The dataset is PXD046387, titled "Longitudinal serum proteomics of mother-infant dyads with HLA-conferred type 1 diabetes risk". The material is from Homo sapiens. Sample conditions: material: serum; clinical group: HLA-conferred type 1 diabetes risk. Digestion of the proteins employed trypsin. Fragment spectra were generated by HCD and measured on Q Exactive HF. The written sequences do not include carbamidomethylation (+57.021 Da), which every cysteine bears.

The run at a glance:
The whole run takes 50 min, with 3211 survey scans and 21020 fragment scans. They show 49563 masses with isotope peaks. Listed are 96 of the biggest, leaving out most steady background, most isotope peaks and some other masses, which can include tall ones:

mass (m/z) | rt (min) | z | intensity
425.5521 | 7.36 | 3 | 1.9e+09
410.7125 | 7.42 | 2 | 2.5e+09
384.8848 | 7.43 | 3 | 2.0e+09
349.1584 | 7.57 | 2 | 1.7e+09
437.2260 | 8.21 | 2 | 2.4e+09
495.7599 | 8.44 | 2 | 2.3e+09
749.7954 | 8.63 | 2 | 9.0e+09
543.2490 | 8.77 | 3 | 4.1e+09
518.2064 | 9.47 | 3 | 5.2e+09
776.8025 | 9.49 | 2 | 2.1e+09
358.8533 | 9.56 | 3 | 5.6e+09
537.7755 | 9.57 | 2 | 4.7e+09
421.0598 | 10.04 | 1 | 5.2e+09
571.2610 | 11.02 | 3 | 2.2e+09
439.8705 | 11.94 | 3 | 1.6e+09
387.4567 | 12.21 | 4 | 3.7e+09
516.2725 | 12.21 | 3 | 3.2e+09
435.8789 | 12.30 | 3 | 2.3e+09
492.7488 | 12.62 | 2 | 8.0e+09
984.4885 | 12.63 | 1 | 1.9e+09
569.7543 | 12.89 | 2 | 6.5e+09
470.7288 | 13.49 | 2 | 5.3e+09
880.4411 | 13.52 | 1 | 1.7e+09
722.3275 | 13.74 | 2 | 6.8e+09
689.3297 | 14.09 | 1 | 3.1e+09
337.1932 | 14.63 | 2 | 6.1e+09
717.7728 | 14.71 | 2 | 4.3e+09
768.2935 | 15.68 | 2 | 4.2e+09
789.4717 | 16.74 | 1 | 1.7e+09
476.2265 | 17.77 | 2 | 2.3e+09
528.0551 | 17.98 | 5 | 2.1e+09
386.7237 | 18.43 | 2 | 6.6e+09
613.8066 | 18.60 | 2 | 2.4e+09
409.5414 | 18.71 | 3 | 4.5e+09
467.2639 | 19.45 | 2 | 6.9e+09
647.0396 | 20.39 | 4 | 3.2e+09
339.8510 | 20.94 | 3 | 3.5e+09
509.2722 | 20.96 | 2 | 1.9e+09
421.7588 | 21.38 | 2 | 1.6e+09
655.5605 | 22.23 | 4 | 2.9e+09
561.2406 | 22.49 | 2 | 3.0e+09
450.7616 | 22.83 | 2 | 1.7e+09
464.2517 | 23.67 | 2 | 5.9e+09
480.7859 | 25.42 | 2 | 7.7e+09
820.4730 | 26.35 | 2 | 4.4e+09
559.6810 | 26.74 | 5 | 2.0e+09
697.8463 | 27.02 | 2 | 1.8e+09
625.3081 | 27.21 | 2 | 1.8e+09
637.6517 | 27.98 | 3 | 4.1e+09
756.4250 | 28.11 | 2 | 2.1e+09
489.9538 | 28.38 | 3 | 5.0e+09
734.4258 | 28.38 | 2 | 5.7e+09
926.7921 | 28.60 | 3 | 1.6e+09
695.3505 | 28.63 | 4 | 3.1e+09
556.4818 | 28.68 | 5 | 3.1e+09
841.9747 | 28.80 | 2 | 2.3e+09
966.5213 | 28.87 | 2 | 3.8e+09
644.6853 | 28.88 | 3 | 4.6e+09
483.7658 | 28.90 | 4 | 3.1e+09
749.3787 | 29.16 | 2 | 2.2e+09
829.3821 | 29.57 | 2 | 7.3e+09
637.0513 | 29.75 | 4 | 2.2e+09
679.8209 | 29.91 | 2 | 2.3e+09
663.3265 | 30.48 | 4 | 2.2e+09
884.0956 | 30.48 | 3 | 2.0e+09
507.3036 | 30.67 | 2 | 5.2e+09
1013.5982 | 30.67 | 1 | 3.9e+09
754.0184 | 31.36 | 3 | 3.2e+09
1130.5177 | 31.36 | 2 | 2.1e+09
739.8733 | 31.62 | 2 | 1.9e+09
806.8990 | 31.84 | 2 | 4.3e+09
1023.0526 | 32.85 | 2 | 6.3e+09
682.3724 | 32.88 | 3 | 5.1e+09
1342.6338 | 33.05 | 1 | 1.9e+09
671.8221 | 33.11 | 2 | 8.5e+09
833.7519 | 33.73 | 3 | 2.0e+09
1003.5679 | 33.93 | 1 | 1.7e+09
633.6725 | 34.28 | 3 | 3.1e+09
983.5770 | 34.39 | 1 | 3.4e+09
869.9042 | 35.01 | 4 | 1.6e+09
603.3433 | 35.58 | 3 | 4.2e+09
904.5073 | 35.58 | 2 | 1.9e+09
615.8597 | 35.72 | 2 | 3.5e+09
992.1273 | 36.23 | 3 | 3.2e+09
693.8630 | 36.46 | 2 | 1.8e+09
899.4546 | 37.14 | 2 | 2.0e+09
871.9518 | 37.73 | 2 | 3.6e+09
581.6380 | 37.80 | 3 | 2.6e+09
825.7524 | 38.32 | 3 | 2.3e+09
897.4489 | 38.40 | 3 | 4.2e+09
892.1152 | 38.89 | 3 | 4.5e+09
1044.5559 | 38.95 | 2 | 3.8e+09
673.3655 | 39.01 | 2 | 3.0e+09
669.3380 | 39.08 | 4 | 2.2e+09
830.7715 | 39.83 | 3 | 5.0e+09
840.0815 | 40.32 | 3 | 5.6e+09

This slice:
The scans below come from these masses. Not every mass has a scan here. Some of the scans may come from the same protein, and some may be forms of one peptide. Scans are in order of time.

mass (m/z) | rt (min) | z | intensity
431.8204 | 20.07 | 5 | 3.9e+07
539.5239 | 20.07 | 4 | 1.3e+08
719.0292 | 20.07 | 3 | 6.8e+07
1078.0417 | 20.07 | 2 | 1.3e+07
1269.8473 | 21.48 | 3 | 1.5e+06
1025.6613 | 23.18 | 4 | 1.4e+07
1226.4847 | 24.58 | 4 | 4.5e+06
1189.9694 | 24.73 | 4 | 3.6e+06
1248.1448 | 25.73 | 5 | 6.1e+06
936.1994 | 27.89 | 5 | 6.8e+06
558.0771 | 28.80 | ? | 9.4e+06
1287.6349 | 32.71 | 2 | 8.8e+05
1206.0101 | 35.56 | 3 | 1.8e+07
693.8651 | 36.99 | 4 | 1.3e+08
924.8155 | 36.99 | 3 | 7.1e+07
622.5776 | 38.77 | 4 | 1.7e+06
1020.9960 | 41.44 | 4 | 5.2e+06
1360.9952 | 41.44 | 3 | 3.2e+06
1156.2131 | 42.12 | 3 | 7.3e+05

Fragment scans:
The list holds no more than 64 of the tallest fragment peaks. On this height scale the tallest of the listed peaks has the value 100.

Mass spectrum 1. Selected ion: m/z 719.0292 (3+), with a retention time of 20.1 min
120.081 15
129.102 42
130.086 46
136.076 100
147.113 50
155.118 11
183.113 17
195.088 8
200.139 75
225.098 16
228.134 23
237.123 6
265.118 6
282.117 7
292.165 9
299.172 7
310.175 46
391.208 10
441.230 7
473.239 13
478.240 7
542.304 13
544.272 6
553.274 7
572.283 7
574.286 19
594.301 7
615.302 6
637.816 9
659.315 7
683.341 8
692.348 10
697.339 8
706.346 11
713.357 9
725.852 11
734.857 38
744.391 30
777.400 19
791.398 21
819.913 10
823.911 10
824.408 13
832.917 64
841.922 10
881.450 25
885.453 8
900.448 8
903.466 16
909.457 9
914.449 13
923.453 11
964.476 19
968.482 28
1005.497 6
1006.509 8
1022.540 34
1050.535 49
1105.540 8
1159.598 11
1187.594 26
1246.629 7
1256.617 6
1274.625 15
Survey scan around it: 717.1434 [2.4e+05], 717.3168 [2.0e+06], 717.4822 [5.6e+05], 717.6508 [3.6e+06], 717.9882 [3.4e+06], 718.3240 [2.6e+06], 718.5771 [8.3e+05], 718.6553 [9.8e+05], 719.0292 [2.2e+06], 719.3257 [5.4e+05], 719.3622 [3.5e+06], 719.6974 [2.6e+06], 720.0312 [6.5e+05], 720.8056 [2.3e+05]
Ranked matches:
1. NLASRPYTFHSHGITYYK, 0.99
From: Ceruloplasmin (CP, P00450)
Fragment matches: 120.081 [immonium F] | 129.102 [y1-H2O+] | 130.086 [y1-NH3+] | 136.076 [immonium Y] | 147.113 [y1+] | 195.088 [HG internal] | 200.139 [a2+] | 225.098 [HS internal] | 228.134 [b2+] | 237.123 [y3++] | 265.118 [YT internal] | 282.117 [SHG internal] | 292.165 [y2-H2O+] | 299.172 [b3+] | 310.175 [y2+] | 441.230 [y7++] | 473.239 [y3+] | 542.304 [b5+] | 544.272 [y9-H2O++] | 553.274 [y9++] | 574.286 [y4+] | 594.301 [b10++] | 637.816 [b11++] | 697.339 [b12-H2O++] | 706.346 [b12++] | 713.357 [p-NH3+++] | 725.852 [b13-H2O++] | 734.857 [b13++] | 744.391 [y6+] | 791.398 [b14++] | 832.917 [b15-H2O++] | 841.922 [b15++] | 881.450 [y7+] | 903.466 [b8+] | 914.449 [b16-H2O++] | 923.453 [b16++] | 964.476 [y16++] | 968.482 [y8+] | 1022.540 [a9+] | 1050.535 [b9+] | 1105.540 [y9+] | 1159.598 [a10+] | 1187.594 [b10+] | 1246.629 [a11+] | 1256.617 [b11-H2O+] | 1274.625 [b11+]

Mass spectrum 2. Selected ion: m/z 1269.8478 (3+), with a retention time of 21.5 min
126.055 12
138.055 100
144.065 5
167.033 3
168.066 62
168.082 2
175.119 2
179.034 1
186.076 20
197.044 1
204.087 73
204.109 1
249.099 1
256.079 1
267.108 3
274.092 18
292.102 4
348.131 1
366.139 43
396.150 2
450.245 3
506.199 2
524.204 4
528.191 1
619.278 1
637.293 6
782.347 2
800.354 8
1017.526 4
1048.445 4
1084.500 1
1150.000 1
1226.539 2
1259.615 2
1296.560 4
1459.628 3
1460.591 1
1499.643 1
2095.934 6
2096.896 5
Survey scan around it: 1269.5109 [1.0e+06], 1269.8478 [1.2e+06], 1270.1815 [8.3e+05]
Ranked matches: unassigned

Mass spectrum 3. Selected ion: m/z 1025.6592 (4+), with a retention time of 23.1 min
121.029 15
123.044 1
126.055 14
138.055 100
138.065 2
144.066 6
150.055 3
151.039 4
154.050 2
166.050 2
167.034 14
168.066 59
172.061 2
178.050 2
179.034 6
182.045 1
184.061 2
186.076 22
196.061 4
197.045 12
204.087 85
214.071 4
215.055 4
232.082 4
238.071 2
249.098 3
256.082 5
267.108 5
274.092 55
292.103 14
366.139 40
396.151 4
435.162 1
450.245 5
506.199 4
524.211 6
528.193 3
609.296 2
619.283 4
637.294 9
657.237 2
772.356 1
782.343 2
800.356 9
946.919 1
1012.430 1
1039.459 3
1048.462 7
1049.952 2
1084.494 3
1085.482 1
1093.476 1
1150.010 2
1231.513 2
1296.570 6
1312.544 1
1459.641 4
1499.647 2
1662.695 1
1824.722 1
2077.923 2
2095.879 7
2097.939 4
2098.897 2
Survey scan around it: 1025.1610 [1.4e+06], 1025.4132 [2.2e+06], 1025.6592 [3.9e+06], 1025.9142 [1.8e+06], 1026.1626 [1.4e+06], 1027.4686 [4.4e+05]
Ranked matches:
1. EHEGAIYPDN(HexNAc4Hex5NeuAc2)TTDFQR isolated at M+2, 0.90
From: Ceruloplasmin (CP, P00450)
Fragment matches: 138.055 [HexNAc fragment oxonium] | 144.066 [HexNAc fragment oxonium] | 168.066 [HexNAc-2H2O oxonium] | 186.076 [HexNAc-H2O oxonium] | 204.087 [HexNAc oxonium] | 249.098 [b2-H2O+] | 267.108 [b2+] | 274.092 [NeuAc-H2O oxonium] | 292.103 [NeuAc oxonium] | 366.139 [HexHexNAc oxonium] | 396.151 [b3+] | 435.162 [b4-H2O+] | 450.245 [y3+] | 506.199 [b5-H2O+] | 524.211 [b5+] | 528.193 [Hex2HexNAc oxonium] | 609.296 [a6+] | 619.283 [b6-H2O+] | 637.294 [b6+] | 657.237 [HexHexNAcNeuAc oxonium] | 772.356 [a7+] | 782.343 [b7-H2O+] | 800.356 [b7+] | 946.919 [Y0++] | 1012.430 [b9+] | 1048.462 [Y1++] | 1150.010 [Y2++]

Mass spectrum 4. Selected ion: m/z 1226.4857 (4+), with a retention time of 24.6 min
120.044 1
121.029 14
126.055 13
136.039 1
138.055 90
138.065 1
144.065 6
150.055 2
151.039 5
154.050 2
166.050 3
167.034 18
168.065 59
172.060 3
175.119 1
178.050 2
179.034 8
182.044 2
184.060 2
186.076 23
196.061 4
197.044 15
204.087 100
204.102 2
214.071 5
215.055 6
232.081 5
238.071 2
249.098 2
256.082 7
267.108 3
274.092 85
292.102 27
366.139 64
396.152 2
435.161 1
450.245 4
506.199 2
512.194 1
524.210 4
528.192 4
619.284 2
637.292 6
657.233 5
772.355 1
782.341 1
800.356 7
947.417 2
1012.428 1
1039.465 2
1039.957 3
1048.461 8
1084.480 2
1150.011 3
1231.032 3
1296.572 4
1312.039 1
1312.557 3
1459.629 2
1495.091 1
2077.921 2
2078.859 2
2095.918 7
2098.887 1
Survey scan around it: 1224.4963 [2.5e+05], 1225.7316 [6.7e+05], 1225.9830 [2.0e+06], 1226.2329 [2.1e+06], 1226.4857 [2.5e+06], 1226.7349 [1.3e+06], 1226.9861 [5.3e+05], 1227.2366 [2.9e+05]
Ranked matches:
1. EHEGAIYPDNTTDFQR plus an N-glycan near 3010 Da; its composition is open, 0.90
From: Ceruloplasmin (CP, P00450)
Fragment matches: 138.055 [HexNAc fragment oxonium] | 144.065 [HexNAc fragment oxonium] | 168.065 [HexNAc-2H2O oxonium] | 175.119 [y1+] | 186.076 [HexNAc-H2O oxonium] | 204.087 [HexNAc oxonium] | 249.098 [b2-H2O+] | 267.108 [b2+] | 366.139 [HexHexNAc oxonium] | 396.152 [b3+] | 435.161 [b4-H2O+] | 450.245 [y3+] | 506.199 [b5-H2O+] | 512.194 [HexHexNAcFuc oxonium] | 524.210 [b5+] | 528.192 [Hex2HexNAc oxonium] | 619.284 [b6-H2O+] | 637.292 [b6+] | 782.341 [b7-H2O+] | 800.356 [b7+] | 1012.428 [b9+] | 1048.461 [Y1++] | 1150.011 [Y2++] | 1231.032 [Y3++] | 2095.918 [Y1+]

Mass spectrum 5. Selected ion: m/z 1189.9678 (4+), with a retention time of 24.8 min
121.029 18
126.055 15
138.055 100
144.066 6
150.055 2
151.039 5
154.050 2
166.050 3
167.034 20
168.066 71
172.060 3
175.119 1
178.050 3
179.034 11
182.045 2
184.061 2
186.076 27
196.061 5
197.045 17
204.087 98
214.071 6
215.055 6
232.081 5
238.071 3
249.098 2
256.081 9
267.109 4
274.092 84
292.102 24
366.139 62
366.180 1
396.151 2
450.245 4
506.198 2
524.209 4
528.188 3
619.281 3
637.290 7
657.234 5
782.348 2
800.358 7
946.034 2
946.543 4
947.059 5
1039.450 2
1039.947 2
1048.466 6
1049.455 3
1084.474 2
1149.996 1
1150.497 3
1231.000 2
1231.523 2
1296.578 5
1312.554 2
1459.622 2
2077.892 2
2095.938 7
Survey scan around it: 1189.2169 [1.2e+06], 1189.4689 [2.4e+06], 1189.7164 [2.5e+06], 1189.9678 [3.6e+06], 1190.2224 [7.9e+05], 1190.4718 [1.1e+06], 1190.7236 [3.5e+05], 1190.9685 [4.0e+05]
Ranked matches:
1. EHEGAIYPDNTTDFQR, glycosylated (about 2864 Da of glycan, composition uncertain), 0.90
From: Ceruloplasmin (CP, P00450)
Fragment matches: 138.055 [HexNAc fragment oxonium] | 144.066 [HexNAc fragment oxonium] | 168.066 [HexNAc-2H2O oxonium] | 175.119 [y1+] | 186.076 [HexNAc-H2O oxonium] | 204.087 [HexNAc oxonium] | 249.098 [b2-H2O+] | 267.109 [b2+] | 366.139 [HexHexNAc oxonium] | 396.151 [b3+] | 450.245 [y3+] | 506.198 [b5-H2O+] | 524.209 [b5+] | 528.188 [Hex2HexNAc oxonium] | 619.281 [b6-H2O+] | 637.290 [b6+] | 782.348 [b7-H2O+] | 800.358 [b7+] | 1048.466 [Y1++] | 1149.996 [Y2++] | 2095.938 [Y1+]

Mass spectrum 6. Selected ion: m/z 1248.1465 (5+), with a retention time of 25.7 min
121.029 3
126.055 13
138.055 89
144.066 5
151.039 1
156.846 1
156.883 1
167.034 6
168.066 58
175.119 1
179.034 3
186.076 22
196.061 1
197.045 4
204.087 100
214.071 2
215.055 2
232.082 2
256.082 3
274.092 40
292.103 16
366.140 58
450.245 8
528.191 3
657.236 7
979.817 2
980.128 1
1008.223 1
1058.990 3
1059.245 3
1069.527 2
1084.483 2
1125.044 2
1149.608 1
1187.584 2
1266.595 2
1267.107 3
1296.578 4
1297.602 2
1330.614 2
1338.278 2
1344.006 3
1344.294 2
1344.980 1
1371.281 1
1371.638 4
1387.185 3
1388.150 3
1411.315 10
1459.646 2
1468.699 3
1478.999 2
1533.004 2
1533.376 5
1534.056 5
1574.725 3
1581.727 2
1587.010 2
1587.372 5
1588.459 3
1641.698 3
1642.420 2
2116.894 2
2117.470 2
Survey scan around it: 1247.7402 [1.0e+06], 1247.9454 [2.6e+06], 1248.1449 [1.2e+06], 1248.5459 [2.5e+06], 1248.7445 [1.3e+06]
Ranked matches:
1. NLASRPYTFHSHGITYYKEHEGAIYPDNTTDFQR carrying about 2206 Da of N-glycan of unsettled composition, taking the precursor as the M+2 isotope peak, 0.90
From: Ceruloplasmin (CP, P00450)
Fragment matches: 138.055 [HexNAc fragment oxonium] | 144.066 [HexNAc fragment oxonium] | 168.066 [HexNAc-2H2O oxonium] | 175.119 [y1+] | 186.076 [HexNAc-H2O oxonium] | 204.087 [HexNAc oxonium] | 274.092 [NeuAc-H2O oxonium] | 292.103 [NeuAc oxonium] | 366.140 [HexHexNAc oxonium] | 450.245 [y3+] | 528.191 [Hex2HexNAc oxonium] | 657.236 [HexHexNAcNeuAc oxonium] | 1125.044 [b19-NH3++] | 1187.584 [b10+] | 1266.595 [b21++] | 1267.107 [b21++ isotope] | 1330.614 [b23++] | 1387.185 [b24++] | 1411.315 [Y1+++] | 1468.699 [b13+] | 1478.999 [Y2+++] | 1574.725 [b27++]

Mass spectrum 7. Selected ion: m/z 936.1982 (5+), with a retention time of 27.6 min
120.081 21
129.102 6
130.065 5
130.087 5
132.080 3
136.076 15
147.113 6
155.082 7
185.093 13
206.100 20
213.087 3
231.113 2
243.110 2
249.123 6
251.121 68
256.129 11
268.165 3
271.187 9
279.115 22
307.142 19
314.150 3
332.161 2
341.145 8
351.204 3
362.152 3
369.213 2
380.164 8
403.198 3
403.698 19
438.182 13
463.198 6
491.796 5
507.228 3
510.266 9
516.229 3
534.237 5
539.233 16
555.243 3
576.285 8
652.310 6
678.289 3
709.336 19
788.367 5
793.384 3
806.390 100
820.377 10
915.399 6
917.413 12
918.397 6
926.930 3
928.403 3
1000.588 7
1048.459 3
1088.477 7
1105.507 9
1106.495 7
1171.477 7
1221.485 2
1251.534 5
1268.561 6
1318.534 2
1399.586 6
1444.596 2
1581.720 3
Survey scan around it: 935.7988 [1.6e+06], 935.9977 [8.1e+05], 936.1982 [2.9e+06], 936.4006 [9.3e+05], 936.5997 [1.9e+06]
Ranked matches:
1. MFTTAPDQVDKEDEDFQESNKM(ox)HSMN(deam)GFMYGNQPGLTMCK isolated at M+1, 0.25
2. MFTTAPDQVDKEDEDFQESNKMHSM(ox)NGFMYGNQPGLTMCK isolated at M+2, 0.15
3. MFTTAPDQVDKEDEDFQESNKM(ox)HSMNGFMYGNQPGLTMCK isolated at M+2, 0.15
4. MFTTAPDQVDKEDEDFQESNKMHSMNGFM(ox)YGNQPGLTMCK isolated at M+2, 0.15
From: Ceruloplasmin (CP, P00450), if the peptide is right
Fragment matches, taking the likeliest candidate: 120.081 [immonium F] | 129.102 [y1-H2O+] | 130.087 [y1-NH3+] | 136.076 [immonium Y] | 147.113 [y1+] | 155.082 [PG internal] | 185.093 [PD-CO internal] | 213.087 [PD internal] | 231.113 [FT-H2O internal] | 243.110 [NQ internal] | 249.123 [FT internal] | 251.121 [a2+] | 268.165 [PGL internal] | 279.115 [b2+] | 307.142 [y2+] | 341.145 [PDQ internal] | 362.152 [b3-H2O+] | 369.213 [PGLT internal] | 380.164 [b3+] | 403.198 [GLTM internal] | 403.698 [y7++] | 438.182 [y3+] | 463.198 [b4-H2O+] | 516.229 [y9-NH3++] | 534.237 [b5-H2O+] | 539.233 [y4+] | 555.243 [PDQVD internal] | 652.310 [y5+] | 709.336 [y6+] | 788.367 [y7-H2O+] | 806.390 [y7+] | 917.413 [y8-NH3+] | 1088.477 [b10-H2O+] | 1105.507 [y10+] | 1106.495 [b10+] | 1251.534 [y11-NH3+] | 1268.561 [y11+]

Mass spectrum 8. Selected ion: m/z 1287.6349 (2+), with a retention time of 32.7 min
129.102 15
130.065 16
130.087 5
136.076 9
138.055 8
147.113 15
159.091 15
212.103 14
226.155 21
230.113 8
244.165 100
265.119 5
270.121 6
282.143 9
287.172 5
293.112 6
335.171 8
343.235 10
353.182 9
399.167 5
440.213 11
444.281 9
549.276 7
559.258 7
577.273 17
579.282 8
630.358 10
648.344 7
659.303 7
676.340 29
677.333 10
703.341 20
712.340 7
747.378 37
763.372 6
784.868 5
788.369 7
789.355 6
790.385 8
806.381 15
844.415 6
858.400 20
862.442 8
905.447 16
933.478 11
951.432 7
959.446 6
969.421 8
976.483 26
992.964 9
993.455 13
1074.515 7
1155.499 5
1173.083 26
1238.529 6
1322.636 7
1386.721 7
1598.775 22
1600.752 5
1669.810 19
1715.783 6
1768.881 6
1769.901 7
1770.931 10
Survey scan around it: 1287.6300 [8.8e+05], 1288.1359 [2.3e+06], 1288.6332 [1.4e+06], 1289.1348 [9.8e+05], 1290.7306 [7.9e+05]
Ranked matches:
1. (carb)-SVPPSASHVAPTETFTYEWTVPK, 0.35
From: Ceruloplasmin (CP, P00450), if the peptide is right
Fragment matches: 129.102 [y1-H2O+] | 130.087 [y1-NH3+] | 136.076 [immonium Y] | 147.113 [y1+] | 159.091 [immonium W] | 212.103 [b2-H2O+] | 226.155 [y2-H2O+] | 230.113 [b2+] | 244.165 [y2+] | 265.119 [TY internal] | 282.143 [PPS internal] | 293.112 [YE internal] | 343.235 [y3+] | 353.182 [PPSA internal] | 440.213 [PPSAS internal] | 444.281 [y4+] | 577.273 [PPSASH internal] | 630.358 [y5+] | 788.369 [b8-H2O+] | 806.381 [b8+] | 905.447 [b9+] | 976.483 [b10+] | 1173.083 [y21++] | 1598.775 [y13+] | 1669.810 [y14+] | 1768.881 [y15+]

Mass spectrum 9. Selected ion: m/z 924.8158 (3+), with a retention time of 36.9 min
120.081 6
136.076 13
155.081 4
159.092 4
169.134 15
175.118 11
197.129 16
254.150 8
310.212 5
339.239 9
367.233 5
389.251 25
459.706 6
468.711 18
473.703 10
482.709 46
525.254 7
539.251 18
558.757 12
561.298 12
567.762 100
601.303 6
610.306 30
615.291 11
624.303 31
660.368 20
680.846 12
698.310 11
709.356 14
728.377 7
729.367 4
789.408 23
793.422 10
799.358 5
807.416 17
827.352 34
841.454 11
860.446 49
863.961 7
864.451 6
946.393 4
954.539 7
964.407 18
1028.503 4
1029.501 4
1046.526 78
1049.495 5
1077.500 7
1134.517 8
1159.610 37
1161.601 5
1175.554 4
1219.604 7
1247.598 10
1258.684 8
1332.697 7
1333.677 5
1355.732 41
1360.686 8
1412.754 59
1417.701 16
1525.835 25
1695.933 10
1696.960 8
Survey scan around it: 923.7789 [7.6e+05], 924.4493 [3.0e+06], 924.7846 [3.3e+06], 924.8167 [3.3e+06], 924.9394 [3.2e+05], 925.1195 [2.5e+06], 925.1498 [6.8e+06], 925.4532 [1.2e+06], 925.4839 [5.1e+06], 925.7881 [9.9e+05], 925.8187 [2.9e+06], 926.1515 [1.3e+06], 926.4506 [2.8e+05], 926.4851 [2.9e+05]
Ranked matches:
1. ERGPEEEHLGILGPVIWAEVGDTIR, 0.99
From: Ceruloplasmin (CP, P00450)
Fragment matches: 155.081 [GP internal] | 159.092 [immonium W] | 175.118 [y1+] | 254.150 [GPV internal] | 310.212 [PVI internal] | 367.233 [LGPV internal] | 389.251 [y3+] | 473.703 [b8-H2O++] | 482.709 [b8++] | 539.251 [b9++] | 558.757 [b10-H2O++] | 561.298 [y5+] | 567.762 [b10++] | 624.303 [b11++] | 660.368 [y6+] | 680.846 [b12++] | 698.310 [b6+] | 709.356 [b13++] | 789.408 [y7+] | 799.358 [a7+] | 807.416 [b15++] | 827.352 [b7+] | 860.446 [y8+] | 863.961 [b16++] | 946.393 [b8-H2O+] | 964.407 [b8+] | 1029.501 [y9-NH3+] | 1046.526 [y9+] | 1049.495 [a9+] | 1077.500 [b9+] | 1134.517 [b10+] | 1159.610 [y10+] | 1219.604 [a11+] | 1247.598 [b11+] | 1258.684 [y11+] | 1332.697 [a12+] | 1355.732 [y12+] | 1360.686 [b12+] | 1412.754 [y13+] | 1417.701 [b13+] | 1525.835 [y14+] | 1695.933 [y16+]
Likely co-fragmented peptide: VPVDPATYGQFYGGDSYIILYNYR, charge 3, m/z 924.45; its peaks: 197.129 [b2+] | 615.291 [y4+] | 728.377 [y5+] | 841.454 [y6+] | 954.539 [y7+] | 1028.503 [b10+]

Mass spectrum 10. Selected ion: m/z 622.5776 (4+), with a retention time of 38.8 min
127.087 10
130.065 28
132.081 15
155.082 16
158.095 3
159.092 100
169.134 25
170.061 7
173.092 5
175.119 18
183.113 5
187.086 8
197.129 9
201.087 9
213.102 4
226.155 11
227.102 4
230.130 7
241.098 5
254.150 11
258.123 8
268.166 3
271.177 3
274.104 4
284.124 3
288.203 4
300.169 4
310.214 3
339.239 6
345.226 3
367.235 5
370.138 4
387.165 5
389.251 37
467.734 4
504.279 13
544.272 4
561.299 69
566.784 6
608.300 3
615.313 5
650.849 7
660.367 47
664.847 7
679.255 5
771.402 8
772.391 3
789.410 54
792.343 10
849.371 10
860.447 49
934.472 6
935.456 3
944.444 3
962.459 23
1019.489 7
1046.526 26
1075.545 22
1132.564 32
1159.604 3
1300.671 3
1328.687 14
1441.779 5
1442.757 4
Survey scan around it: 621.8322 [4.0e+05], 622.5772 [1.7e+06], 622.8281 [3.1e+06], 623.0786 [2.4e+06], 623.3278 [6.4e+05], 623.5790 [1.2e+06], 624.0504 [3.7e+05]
Against scan 9, the neutral mass is about 285.14 Da lighter. The peaks in common include that scan's y1+, y3+, y5+, y6+, y7+, y8+, y9+ and y10+. Shifted by that mass, divided by the ion's charge: that scan's b10+ to 849.371 (b8+ here), b11+ to 962.459 (b9+ here), b12+ to 1075.545 (b10+ here), b13+ to 1132.564 (b11+ here), b13++ to 566.784 (b11++ here).
Ranked matches:
1. GPEEEHLGILGPVIWAEVGDTIR, 0.99
From: Ceruloplasmin (CP, P00450)
Fragment matches: 127.087 [a2+] | 155.082 [b2+] | 158.095 [y1-NH3+] | 159.092 [immonium W] | 169.134 [PV-CO internal] | 173.092 [AE-CO internal] | 175.119 [y1+] | 197.129 [PV internal] | 201.087 [AE internal] | 227.102 [PE internal] | 230.130 [WA-CO internal] | 254.150 [GPV internal] | 258.123 [WA internal] | 268.166 [LGP internal] | 271.177 [y2-NH3+] | 274.104 [GDT internal] | 284.124 [b3+] | 288.203 [y2+] | 300.169 [IW internal] | 310.214 [PVI internal] | 367.235 [LGPV internal] | 387.165 [WAE internal] | 389.251 [y3+] | 504.279 [y4+] | 544.272 [y5-NH3+] | 561.299 [y5+] | 566.784 [b11++] | 615.313 [b12++] | 660.367 [y6+] | 664.847 [b13++] | 771.402 [y7-H2O+] | 772.391 [y7-NH3+] | 789.410 [y7+] | 849.371 [b8+] | 860.447 [y8+] | 944.444 [b9-H2O+] | 962.459 [b9+] | 1046.526 [y9+] | 1075.545 [b10+] | 1132.564 [b11+] | 1159.604 [y10+] | 1328.687 [b13+] | 1441.779 [b14+]

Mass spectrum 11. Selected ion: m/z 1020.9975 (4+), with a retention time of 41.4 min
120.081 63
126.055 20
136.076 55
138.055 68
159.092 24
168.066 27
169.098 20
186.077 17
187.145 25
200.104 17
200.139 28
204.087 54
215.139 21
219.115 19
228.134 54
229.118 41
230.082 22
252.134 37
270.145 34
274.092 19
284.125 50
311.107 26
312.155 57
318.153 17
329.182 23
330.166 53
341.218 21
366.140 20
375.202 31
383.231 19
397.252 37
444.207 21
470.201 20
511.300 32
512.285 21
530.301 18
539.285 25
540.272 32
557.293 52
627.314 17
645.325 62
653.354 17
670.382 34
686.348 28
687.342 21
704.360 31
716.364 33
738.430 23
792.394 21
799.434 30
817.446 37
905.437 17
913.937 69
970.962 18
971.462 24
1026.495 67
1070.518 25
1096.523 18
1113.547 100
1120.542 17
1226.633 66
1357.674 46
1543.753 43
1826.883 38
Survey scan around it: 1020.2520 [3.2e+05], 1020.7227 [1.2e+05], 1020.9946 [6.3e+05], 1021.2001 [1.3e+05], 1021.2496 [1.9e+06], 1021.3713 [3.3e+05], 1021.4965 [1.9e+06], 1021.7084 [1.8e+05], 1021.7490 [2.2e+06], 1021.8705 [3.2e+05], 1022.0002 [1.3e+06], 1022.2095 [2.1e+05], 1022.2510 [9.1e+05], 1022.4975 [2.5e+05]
Ranked matches:
1. IDTINLFPATLFDAYM(ox)VAQNPGEWMLSCQNLNHLK, 0.90
From: Ceruloplasmin (CP, P00450)
Fragment matches: 120.081 [immonium F] | 136.076 [immonium Y] | 159.092 [immonium W] | 169.098 [PA internal] | 187.145 [TI-CO internal] | 200.104 [AQ internal] | 200.139 [IN-CO internal] | 215.139 [TI internal] | 228.134 [IN internal] | 229.118 [b2+] | 252.134 [PAT-H2O internal] | 270.145 [PAT internal] | 284.125 [PGE internal] | 311.107 [YM(ox) internal] | 312.155 [b3-H2O+] | 329.182 [TIN internal] | 330.166 [b3+] | 341.218 [INL internal] | 375.202 [NLF internal] | 383.231 [PATL internal] | 397.252 [y3+] | 444.207 [DTIN internal] | 470.201 [PGEW internal] | 511.300 [y4+] | 530.301 [PATLF internal] | 539.285 [b5-H2O+] | 540.272 [b5-NH3+] | 557.293 [b5+] | 645.325 [PATLFD internal] | 653.354 [b6-NH3+] | 670.382 [b6+] | 738.430 [y6+] | 799.434 [b7-H2O+] | 817.446 [b7+] | 905.437 [y15-NH3++] | 913.937 [y15++] | 970.962 [y16++] | 971.462 [y16++ isotope] | 1070.518 [y18++] | 1096.523 [y9-NH3+] | 1113.547 [y9+] | 1226.633 [y10+] | 1357.674 [y11+] | 1543.753 [y12+] | 1826.883 [y15+]

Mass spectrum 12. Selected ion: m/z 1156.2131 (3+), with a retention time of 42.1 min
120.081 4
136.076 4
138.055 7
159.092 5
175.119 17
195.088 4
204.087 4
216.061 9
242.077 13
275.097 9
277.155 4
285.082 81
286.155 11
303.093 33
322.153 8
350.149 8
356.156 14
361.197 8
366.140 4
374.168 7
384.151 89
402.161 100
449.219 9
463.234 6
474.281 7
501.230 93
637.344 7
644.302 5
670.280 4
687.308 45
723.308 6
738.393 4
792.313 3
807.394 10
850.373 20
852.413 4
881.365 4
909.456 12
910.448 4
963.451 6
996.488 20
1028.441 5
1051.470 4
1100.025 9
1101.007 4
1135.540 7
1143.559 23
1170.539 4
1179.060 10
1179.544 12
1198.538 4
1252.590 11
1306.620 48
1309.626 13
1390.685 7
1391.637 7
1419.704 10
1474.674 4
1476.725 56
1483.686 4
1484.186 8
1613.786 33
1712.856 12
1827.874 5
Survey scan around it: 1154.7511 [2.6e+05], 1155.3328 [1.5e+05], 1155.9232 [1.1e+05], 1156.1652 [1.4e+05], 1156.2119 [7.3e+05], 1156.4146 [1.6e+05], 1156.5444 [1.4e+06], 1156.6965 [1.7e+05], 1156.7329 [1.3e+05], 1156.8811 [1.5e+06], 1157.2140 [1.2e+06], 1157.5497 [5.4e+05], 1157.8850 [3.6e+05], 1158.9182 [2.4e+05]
Ranked matches:
1. (carb)-GDSVVWYLFSAGNEADVHGIYFSGNTYLWR, 0.90
From: Ceruloplasmin (CP, P00450)
Fragment matches: 120.081 [immonium F] | 136.076 [immonium Y] | 159.092 [immonium W] | 175.119 [y1+] | 195.088 [HG internal] | 216.061 [b2+] | 275.097 [a3+] | 277.155 [YL internal] | 285.082 [b3-H2O+] | 286.155 [VW internal] | 303.093 [b3+] | 322.153 [WY-CO internal] | 350.149 [WY internal] | 361.197 [y2+] | 374.168 [a4+] | 384.151 [b4-H2O+] | 402.161 [b4+] | 449.219 [VWY internal] | 463.234 [WYL internal] | 474.281 [y3+] | 501.230 [b5+] | 637.344 [y4+] | 687.308 [b6+] | 738.393 [y5+] | 807.394 [y13++] | 850.373 [b7+] | 909.456 [y7+] | 963.451 [b8+] | 996.488 [y8+] | 1100.025 [y19++] | 1135.540 [y20++] | 1143.559 [y9+] | 1170.539 [y21-NH3++] | 1179.060 [y21++] | 1179.544 [b10-H2O+] | 1252.590 [y22++] | 1306.620 [y10+] | 1419.704 [y11+] | 1476.725 [y12+] | 1483.686 [y25++] | 1484.186 [y25++ isotope] | 1613.786 [y13+] | 1712.856 [y14+] | 1827.874 [y15+]

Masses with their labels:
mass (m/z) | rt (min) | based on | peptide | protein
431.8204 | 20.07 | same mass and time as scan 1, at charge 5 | NLASRPYTFHSHGITYYK | CP
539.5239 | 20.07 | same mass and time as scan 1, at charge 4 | NLASRPYTFHSHGITYYK | CP
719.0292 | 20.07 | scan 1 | NLASRPYTFHSHGITYYK | CP
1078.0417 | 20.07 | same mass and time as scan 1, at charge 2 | NLASRPYTFHSHGITYYK | CP
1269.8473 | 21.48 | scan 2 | not assigned | -
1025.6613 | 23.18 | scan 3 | EHEGAIYPDN(HexNAc4Hex5NeuAc2)TTDFQR isolated at M+2 | CP
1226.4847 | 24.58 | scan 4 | EHEGAIYPDNTTDFQR, glycosylated (about 3010 Da of glycan, composition uncertain) | CP
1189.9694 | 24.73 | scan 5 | EHEGAIYPDNTTDFQR plus an N-glycan near 2864 Da; its composition is open | CP
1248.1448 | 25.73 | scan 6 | NLASRPYTFHSHGITYYKEHEGAIYPDNTTDFQR with an N-glycan of about 2206 Da, composition not settled, taking the precursor as the M+2 isotope peak | CP
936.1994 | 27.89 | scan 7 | MFTTAPDQVDKEDEDFQESNKM(ox)HSMN(deam)GFMYGNQPGLTMCK isolated at M+1 (only a guess) | CP, if the peptide is right
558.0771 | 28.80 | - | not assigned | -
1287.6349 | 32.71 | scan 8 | (carb)-SVPPSASHVAPTETFTYEWTVPK (only a guess) | CP, if the peptide is right
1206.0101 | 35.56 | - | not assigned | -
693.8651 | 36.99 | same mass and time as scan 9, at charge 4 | ERGPEEEHLGILGPVIWAEVGDTIR | CP
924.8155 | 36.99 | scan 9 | ERGPEEEHLGILGPVIWAEVGDTIR | CP
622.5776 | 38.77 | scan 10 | GPEEEHLGILGPVIWAEVGDTIR | CP
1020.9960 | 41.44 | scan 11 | IDTINLFPATLFDAYM(ox)VAQNPGEWMLSCQNLNHLK | CP
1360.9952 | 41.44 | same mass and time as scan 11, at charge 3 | IDTINLFPATLFDAYM(ox)VAQNPGEWMLSCQNLNHLK | CP
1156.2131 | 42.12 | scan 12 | (carb)-GDSVVWYLFSAGNEADVHGIYFSGNTYLWR | CP

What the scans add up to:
- Scans 1, 3, 4, 5, 6, 9, 10, 11 and 12: 7 peptides of Ceruloplasmin (CP, P00450). These scans cover residues 111-144, 311-345, 438-462 and 639-668 of its 1065 residues. Scans 7 and 8 may belong here too.